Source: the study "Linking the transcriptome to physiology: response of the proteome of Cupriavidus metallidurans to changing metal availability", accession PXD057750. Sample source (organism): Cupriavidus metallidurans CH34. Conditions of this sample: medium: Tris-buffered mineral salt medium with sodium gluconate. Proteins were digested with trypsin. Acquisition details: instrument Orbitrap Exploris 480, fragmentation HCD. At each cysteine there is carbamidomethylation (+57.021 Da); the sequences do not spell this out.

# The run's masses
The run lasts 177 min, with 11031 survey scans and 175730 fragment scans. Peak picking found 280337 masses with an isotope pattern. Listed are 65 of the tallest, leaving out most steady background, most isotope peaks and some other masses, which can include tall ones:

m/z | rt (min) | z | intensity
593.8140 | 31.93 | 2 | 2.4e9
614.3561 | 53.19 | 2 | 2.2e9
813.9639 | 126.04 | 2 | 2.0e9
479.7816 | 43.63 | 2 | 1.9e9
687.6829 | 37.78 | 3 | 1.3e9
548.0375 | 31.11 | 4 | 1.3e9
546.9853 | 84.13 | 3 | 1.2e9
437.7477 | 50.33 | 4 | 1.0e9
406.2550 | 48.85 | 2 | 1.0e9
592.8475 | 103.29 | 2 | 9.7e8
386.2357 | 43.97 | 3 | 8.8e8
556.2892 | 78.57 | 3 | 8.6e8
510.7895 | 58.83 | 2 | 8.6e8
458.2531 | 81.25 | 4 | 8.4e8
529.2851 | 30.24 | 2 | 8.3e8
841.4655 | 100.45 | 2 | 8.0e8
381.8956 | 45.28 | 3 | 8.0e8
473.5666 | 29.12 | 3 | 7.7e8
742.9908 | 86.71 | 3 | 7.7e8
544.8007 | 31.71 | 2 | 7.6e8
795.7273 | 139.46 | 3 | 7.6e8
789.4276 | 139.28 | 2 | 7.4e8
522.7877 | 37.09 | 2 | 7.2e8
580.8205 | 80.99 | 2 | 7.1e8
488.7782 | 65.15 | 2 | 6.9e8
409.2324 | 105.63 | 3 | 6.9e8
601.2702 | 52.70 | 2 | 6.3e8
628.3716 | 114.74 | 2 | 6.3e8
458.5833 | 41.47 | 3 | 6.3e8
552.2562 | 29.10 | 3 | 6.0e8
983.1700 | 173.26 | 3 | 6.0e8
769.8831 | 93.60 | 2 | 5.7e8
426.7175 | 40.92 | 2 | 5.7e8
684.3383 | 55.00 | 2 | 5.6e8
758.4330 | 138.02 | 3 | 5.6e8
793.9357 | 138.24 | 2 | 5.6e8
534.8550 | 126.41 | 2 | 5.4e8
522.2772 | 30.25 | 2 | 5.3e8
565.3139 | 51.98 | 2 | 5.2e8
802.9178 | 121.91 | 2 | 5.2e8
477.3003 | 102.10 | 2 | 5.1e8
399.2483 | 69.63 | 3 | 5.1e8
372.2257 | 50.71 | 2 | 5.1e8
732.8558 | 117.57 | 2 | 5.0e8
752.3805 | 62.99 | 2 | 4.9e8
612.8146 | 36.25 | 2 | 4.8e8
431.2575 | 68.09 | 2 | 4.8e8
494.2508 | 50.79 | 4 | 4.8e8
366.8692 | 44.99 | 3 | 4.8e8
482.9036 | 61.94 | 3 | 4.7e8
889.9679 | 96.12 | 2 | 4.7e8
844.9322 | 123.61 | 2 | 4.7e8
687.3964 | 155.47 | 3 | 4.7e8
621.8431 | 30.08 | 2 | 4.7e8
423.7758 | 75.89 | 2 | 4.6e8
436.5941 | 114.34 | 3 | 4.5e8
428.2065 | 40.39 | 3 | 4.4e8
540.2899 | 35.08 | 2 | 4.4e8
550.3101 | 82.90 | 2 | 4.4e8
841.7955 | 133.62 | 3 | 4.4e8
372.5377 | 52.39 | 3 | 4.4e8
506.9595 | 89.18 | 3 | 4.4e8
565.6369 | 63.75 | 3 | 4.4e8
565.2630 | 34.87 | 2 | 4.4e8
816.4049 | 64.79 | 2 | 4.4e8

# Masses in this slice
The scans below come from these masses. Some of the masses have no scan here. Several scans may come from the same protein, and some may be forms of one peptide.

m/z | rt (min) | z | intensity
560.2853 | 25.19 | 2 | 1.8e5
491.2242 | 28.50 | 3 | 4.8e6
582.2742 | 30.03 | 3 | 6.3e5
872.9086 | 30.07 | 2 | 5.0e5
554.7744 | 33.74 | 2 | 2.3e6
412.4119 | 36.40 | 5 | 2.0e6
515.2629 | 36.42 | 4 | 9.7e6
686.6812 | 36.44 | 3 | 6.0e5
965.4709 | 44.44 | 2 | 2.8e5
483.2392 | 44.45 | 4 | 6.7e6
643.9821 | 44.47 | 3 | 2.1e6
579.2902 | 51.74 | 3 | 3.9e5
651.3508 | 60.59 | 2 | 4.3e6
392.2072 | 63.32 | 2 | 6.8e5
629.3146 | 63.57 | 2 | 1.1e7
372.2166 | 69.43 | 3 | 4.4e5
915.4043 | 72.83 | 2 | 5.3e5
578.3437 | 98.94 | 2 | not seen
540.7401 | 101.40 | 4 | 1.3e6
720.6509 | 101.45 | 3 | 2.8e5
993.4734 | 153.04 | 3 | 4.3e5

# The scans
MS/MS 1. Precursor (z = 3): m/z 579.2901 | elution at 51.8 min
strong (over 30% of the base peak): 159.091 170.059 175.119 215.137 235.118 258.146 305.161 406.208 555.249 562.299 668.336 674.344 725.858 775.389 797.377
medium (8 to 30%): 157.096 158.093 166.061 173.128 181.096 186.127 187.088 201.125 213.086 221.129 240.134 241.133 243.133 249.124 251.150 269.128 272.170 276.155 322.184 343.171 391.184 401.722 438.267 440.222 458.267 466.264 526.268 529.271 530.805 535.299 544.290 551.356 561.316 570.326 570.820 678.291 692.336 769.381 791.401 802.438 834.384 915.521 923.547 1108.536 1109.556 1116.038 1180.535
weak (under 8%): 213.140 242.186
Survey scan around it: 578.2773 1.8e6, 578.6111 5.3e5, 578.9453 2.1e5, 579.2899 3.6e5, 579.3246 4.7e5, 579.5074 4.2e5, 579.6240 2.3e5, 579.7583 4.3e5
Explained peaks: y1-NH3 at 158.093, imm W at 159.091, y1 at 175.119, y2 at 272.170, b3 at 343.171, internal GERP at 440.222, y4 at 529.271, y5 at 692.336, y12++ at 725.858, y13++ at 775.389, y6 at 791.401, y9 at 1108.536
Candidates, best first: {"WVGERPGYVYEQPR": "99%"}

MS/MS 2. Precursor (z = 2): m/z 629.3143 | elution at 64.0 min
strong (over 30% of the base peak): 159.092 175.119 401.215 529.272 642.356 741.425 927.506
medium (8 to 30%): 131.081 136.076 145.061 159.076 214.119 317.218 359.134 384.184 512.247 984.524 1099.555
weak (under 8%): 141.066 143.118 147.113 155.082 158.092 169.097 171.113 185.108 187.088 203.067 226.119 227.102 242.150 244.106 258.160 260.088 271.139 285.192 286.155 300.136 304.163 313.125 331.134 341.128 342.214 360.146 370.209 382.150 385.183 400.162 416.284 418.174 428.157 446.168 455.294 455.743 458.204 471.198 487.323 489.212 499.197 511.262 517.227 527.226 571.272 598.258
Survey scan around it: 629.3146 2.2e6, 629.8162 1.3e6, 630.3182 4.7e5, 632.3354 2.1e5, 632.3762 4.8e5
Explained peaks: a2 at 131.081, b2-H2O at 141.066, y1-NH3 at 158.092, b2 at 159.076, imm W at 159.092, y1 at 175.119, internal SN(deam) at 203.067, internal QP at 226.119, internal PE at 227.102, internal LQ at 242.150, internal GW at 244.106, internal SN(deam)G at 260.088, y2-H2O at 286.155, y2 at 304.163, internal N(deam)GW at 359.134, y3-NH3 at 384.184, y3 at 401.215, internal SN(deam)GW at 446.168, y7-NH3++ at 455.743, internal N(deam)GWV at 458.204, b5-H2O at 499.197, y4-H2O at 511.262, y4-NH3 at 512.247, y4 at 529.272, b6-H2O at 598.258, y5 at 642.356, y6 at 741.425, y7 at 927.506, y8 at 984.524, y9 at 1099.555
Candidates, best first: {"ASN(deam)GWVLQPER": "99%"}

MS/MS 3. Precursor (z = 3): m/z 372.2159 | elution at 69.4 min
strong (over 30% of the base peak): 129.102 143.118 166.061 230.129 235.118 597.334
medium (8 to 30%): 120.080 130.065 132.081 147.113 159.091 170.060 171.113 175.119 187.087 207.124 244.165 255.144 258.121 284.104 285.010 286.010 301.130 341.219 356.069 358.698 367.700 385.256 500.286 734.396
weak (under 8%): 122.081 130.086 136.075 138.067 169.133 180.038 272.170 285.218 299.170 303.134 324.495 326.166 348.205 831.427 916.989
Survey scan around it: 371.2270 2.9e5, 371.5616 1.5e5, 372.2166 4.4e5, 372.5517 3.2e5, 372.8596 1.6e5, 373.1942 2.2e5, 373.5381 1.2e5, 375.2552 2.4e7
Explained peaks: a2 at 143.118, b2 at 171.113, y1 at 175.119, y2-NH3 at 255.144, y2 at 272.170, y5++ at 299.170, internal LPH at 348.205, y6-H2O++ at 358.698, y6++ at 367.700, y3 at 385.256, y4 at 500.286, y5 at 597.334, y6 at 734.396
Candidates, best first: {"GLLPHPDLPR": "99%"}

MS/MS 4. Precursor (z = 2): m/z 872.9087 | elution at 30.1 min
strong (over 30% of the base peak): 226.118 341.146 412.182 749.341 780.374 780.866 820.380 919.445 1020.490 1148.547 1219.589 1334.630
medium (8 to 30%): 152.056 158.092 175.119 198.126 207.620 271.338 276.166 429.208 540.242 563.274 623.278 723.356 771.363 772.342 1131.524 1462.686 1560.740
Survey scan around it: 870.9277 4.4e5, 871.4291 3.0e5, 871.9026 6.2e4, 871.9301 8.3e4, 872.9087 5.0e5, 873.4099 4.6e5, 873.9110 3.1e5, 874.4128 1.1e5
Explained peaks: a2 at 158.092, y1 at 175.119, internal PQ at 226.118, y2 at 276.166, internal PQD at 341.146, internal APQD at 412.182, internal PQDAQ at 540.242, y5 at 563.274, y7 at 749.341, y15-H2O++ at 771.363, y15++ at 780.374, y8 at 820.380, y9 at 919.445, y10 at 1020.490, y11-NH3 at 1131.524, y11 at 1148.547, y12 at 1219.589, y13 at 1334.630, y14 at 1462.686
Candidates, best first: {"NAPQDAQTVAGESAETR": "99%"}

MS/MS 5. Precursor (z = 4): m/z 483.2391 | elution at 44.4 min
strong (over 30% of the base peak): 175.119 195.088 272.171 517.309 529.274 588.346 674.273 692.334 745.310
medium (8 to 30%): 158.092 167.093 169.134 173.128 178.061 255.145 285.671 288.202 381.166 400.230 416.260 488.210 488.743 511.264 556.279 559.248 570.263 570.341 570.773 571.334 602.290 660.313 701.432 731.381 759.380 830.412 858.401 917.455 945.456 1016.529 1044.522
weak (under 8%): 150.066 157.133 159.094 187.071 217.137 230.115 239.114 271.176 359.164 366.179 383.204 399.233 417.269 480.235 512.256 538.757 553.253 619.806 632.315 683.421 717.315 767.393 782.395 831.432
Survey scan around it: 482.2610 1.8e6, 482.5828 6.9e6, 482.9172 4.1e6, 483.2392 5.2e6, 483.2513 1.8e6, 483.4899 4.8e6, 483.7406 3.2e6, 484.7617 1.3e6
Compared with scan 1, this peptide measures about 194.08 Da heavier. Shared peaks include scan 1's y1, y2, y4 and y5.
Explained peaks: y1-NH3 at 158.092, imm W at 159.094, a2 at 167.093, y1 at 175.119, b2 at 195.088, y2-NH3 at 255.145, y2 at 272.171, b3 at 381.166, y3-NH3 at 383.204, y3 at 400.230, b4 at 480.235, b9++ at 488.743, y4-H2O at 511.264, y4 at 529.274, b11++ at 619.806, y5 at 692.334
Candidates, best first: {"GHWVGERPGYVYEQPR": "99%"}
Likely co-fragmented peptide: SRDEADALATQIR (3+, m/z 482.58): y2 at 288.202, b3 at 359.164, y3 at 416.260, b4 at 488.210, y4 at 517.309, b5 at 559.248, y5 at 588.346, b6 at 674.273, y6 at 701.432, b7 at 745.310

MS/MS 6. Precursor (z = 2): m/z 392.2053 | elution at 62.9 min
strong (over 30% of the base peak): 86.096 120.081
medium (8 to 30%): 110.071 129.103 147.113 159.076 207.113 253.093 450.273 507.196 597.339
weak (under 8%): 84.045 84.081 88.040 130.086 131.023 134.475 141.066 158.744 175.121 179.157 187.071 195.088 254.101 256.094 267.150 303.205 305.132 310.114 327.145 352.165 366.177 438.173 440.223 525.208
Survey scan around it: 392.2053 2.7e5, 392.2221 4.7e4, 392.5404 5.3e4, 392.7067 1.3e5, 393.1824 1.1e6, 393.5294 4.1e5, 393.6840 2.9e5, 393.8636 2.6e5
Explained peaks: imm K-NH3 at 84.081, a1 at 88.040, imm F at 120.081, y1-H2O at 129.103, y1-NH3 at 130.086, y1 at 147.113, a2 at 159.076, b2 at 187.071, y3 at 303.205, internal FFG at 352.165, y4 at 450.273, y5 at 597.339
Candidates, best first: {"DAFFGVK": "70%"}

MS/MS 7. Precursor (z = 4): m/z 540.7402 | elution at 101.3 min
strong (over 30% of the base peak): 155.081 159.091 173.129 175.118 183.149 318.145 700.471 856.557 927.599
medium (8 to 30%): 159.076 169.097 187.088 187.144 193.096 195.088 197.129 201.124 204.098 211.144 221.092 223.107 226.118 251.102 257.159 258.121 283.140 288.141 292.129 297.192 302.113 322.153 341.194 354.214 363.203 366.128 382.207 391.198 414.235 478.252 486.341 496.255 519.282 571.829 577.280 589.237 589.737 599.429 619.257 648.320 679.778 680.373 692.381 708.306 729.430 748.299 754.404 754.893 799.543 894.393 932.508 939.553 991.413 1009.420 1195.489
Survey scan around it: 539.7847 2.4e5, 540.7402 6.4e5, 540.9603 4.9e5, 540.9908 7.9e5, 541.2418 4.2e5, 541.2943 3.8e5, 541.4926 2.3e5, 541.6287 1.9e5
Explained peaks: imm W at 159.091, internal APG at 226.118, y5-H2O++ at 288.141, b3 at 292.129, internal PGY at 318.145, y3 at 341.194, a4 at 363.203, b4 at 391.198, y4 at 478.252, b5 at 577.280, y9-H2O++ at 589.237, y9-NH3++ at 589.737, b6 at 648.320, y10++ at 679.778, y6 at 708.306, y12-NH3++ at 748.299, y7 at 894.393, y8-H2O at 991.413, y8 at 1009.420, y9 at 1195.489
Candidates, best first: {"AGYVWAPGYWDWDDHGHK": "99%"}

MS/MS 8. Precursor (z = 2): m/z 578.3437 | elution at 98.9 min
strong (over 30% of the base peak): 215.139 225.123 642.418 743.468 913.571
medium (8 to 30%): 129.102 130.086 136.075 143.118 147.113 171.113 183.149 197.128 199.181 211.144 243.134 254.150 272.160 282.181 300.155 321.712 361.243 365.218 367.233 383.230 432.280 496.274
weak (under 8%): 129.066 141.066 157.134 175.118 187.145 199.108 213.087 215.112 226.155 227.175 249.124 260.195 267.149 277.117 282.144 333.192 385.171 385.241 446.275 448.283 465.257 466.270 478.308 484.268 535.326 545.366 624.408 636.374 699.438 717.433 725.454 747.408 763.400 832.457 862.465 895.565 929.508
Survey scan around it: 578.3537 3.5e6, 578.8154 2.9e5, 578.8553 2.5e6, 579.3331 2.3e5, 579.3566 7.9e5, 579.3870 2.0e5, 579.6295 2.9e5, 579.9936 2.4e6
Explained peaks: y1-H2O at 129.102, y1-NH3 at 130.086, y1 at 147.113, a2 at 199.181, b2 at 227.175, y2 at 333.192, y3 at 446.275, y8++ at 465.257, y6 at 717.433, y7 at 832.457, y8 at 929.508
Candidates, best first: {"ILPDTAVLWK": "85%"}
Likely co-fragmented peptide: ELGLTPLATIK (2+, m/z 578.35): b2 at 243.134, y2 at 260.195, b3 at 300.155, y3 at 361.243, y4 at 432.280, y5 at 545.366, y6 at 642.418, y7 at 743.468, y9 at 913.571

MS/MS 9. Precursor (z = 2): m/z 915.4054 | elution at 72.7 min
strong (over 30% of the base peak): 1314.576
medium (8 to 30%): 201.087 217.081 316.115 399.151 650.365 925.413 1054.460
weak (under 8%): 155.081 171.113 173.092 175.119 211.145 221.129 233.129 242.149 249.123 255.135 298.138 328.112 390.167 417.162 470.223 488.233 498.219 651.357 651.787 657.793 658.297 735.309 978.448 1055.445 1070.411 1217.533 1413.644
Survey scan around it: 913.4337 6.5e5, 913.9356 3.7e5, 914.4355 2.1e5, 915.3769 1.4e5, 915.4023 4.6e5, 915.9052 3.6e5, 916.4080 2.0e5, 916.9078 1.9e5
Explained peaks: internal GL at 171.113, a2 at 173.092, y1 at 175.119, b2 at 201.087, internal DT at 217.081, internal GLA at 242.149, b3 at 316.115, internal PYE at 390.167, b4-H2O at 399.151, b4 at 417.162, b5-H2O at 498.219, y6 at 650.365, y11++ at 657.793, y11++ isotope at 658.297, y8 at 925.413, y9 at 1054.460, y10 at 1217.533, y11 at 1314.576, y12 at 1413.644
Candidates, best first: {"AEDTVPYECDGLAAYR": "99%"}

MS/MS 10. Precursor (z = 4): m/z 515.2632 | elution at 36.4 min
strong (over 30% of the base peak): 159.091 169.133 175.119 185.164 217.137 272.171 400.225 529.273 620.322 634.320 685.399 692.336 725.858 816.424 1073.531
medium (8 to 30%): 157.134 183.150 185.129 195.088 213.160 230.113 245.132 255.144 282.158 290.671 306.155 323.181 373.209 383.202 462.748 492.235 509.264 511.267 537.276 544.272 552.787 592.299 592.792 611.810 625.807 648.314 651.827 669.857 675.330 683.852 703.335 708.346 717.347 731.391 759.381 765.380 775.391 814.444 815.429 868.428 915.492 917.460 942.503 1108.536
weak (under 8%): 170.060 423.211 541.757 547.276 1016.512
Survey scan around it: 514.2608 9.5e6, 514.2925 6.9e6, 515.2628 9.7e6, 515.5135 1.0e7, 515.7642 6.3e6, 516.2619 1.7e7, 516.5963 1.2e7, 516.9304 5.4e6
Against scan 5, this peptide measures about 128.10 Da heavier. Shared peaks include that scan's y1, y2, y3, y4 and y5. Shifted by that mass, divided by the ion's charge: scan 5's b2 to 323.181 (b3 here), b3 to 509.264 (b4 here), b9++ to 552.787 (b10++ here), b11++ to 683.852 (b12++ here).
Explained peaks: imm W at 159.091, y1 at 175.119, internal GH at 195.088, y2-NH3 at 255.144, y2 at 272.171, b3-NH3 at 306.155, b3 at 323.181, y3-NH3 at 383.202, y3 at 400.225, b11+++ at 423.211, b4-NH3 at 492.235, b4 at 509.264, y4-H2O at 511.267, y4 at 529.273, b10-NH3++ at 544.272, b10++ at 552.787, b11-NH3++ at 625.807, b11++ at 634.320, b12-NH3++ at 675.330, b12++ at 683.852, y5 at 692.336, y12-NH3++ at 717.347, y12++ at 725.858, b13++ at 765.380, y13++ at 775.391, y14++ at 868.428, y9 at 1108.536
Candidates, best first: {"KGHWVGERPGYVYEQPR": "99%"}

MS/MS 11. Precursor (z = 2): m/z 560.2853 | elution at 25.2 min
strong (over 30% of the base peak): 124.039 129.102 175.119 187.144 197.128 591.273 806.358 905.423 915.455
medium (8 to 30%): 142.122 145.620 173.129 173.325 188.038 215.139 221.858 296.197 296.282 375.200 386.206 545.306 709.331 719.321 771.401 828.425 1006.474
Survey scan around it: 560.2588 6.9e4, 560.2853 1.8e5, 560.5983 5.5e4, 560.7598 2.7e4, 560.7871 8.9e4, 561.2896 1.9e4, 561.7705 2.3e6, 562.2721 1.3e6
Explained peaks: y1 at 175.119, a2 at 187.144, b2-H2O at 197.128, b2 at 215.139, b3-H2O at 296.197, y3 at 375.200, y5 at 591.273, y6 at 719.321, y7 at 806.358, y8 at 905.423, y9 at 1006.474
Candidates, best first: {"ITVSQSEAER": "99%"}

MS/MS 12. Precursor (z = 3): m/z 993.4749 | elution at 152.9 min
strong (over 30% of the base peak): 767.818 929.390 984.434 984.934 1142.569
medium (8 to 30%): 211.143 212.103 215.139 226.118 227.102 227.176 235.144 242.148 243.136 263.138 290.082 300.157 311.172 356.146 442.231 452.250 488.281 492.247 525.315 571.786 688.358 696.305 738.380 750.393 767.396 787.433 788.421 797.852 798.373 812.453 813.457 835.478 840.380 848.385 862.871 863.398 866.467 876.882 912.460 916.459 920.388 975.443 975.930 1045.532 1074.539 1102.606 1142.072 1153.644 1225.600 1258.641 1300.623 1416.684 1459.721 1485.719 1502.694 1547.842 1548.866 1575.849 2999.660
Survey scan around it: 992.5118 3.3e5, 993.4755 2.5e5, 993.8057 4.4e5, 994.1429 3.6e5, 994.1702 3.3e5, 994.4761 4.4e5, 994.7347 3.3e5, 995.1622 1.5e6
Explained peaks: y5-H2O++ at 300.157, internal PEE at 356.146, y4 at 488.281, y10++ at 571.786, y6 at 688.358, y7 at 787.433, b9 at 848.385, y8 at 916.459, y9 at 1045.532, b11 at 1074.539, y10 at 1142.569, y11-H2O at 1225.600, y12 at 1300.623, y26-H2O++ at 1416.684, y14 at 1502.694
Candidates, best first: {"AGYDLDAAAILLCESDGTPEEVAEEIAR": "90%"}

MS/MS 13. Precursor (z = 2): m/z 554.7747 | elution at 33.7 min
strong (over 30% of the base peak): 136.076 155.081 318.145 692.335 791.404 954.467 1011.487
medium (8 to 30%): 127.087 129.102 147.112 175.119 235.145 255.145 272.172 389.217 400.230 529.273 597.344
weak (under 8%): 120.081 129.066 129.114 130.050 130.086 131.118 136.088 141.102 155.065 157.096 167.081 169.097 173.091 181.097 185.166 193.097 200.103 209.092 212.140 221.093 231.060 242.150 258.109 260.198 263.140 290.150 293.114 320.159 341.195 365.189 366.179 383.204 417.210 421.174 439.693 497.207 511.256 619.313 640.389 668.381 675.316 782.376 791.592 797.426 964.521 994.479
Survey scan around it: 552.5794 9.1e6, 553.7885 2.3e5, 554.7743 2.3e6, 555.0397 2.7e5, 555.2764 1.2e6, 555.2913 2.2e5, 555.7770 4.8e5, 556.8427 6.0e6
Compared with scan 1, the neutral mass is about 627.31 Da lighter. Shared peaks include scan 1's y1, y2, y4, y5 and y6.
Explained peaks: a2 at 127.087, imm R at 129.114, imm Y at 136.076, b2 at 155.081, y1 at 175.119, internal GY-CO at 193.097, internal GY at 221.093, internal YV-CO at 235.145, y2-NH3 at 255.145, internal EQ at 258.109, internal YV at 263.140, y2 at 272.172, a3 at 290.150, internal YE at 293.114, b3 at 318.145, internal GYV at 320.159, y3-NH3 at 383.204, a4 at 389.217, y3 at 400.230, b4 at 417.210, internal YEQ at 421.174, y4 at 529.273, y5 at 692.335, y6 at 791.404, y7 at 954.467, y8 at 1011.487
Candidates, best first: {"PGYVYEQPR": "99%"}

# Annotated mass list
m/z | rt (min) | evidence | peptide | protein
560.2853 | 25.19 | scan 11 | ITVSQSEAER | glcD
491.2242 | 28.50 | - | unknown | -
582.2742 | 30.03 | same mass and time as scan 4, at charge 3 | NAPQDAQTVAGESAETR | glcD
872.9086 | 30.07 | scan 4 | NAPQDAQTVAGESAETR | glcD
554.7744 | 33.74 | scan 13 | PGYVYEQPR | Uncharacterized protein (Q1LL55)
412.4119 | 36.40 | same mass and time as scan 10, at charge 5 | KGHWVGERPGYVYEQPR | Uncharacterized protein (Q1LL55)
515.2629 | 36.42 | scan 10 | KGHWVGERPGYVYEQPR | Uncharacterized protein (Q1LL55)
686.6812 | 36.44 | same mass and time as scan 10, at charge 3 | KGHWVGERPGYVYEQPR | Uncharacterized protein (Q1LL55)
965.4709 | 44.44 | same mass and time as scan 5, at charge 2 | GHWVGERPGYVYEQPR | Uncharacterized protein (Q1LL55)
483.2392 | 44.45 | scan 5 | GHWVGERPGYVYEQPR | Uncharacterized protein (Q1LL55)
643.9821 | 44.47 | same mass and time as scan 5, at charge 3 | GHWVGERPGYVYEQPR | Uncharacterized protein (Q1LL55)
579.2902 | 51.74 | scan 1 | WVGERPGYVYEQPR | Uncharacterized protein (Q1LL55)
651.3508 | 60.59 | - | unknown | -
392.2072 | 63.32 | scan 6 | DAFFGVK (uncertain) | glcD, if the peptide is right
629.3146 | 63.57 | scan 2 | ASN(deam)GWVLQPER | Uncharacterized protein (Q1LL55)
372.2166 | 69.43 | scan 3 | GLLPHPDLPR | glcD
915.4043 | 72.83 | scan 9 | AEDTVPYECDGLAAYR | glcD
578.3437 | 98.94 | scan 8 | ILPDTAVLWK | glcD
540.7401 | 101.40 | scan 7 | AGYVWAPGYWDWDDHGHK | Uncharacterized protein (Q1LL55)
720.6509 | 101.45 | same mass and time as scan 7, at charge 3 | AGYVWAPGYWDWDDHGHK | Uncharacterized protein (Q1LL55)
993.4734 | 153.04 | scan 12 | AGYDLDAAAILLCESDGTPEEVAEEIAR | glcD

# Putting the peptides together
- Scans 1, 2, 5, 7, 10 and 13: 6 peptides of Uncharacterized protein (Rmet_2242, Q1LL55). These scans cover residues 53-70, 75-91 and 95-105 of its 143 residues.
- Scans 3, 4, 8, 9, 11 and 12: 6 peptides of Glycolate oxidase subunit, FAD-linked (glcD, Q1LJ77). These scans cover residues 2-18, 29-54, 282-309, 322-331 and 490-499 of its 500 residues. Scan 6 may belong here too.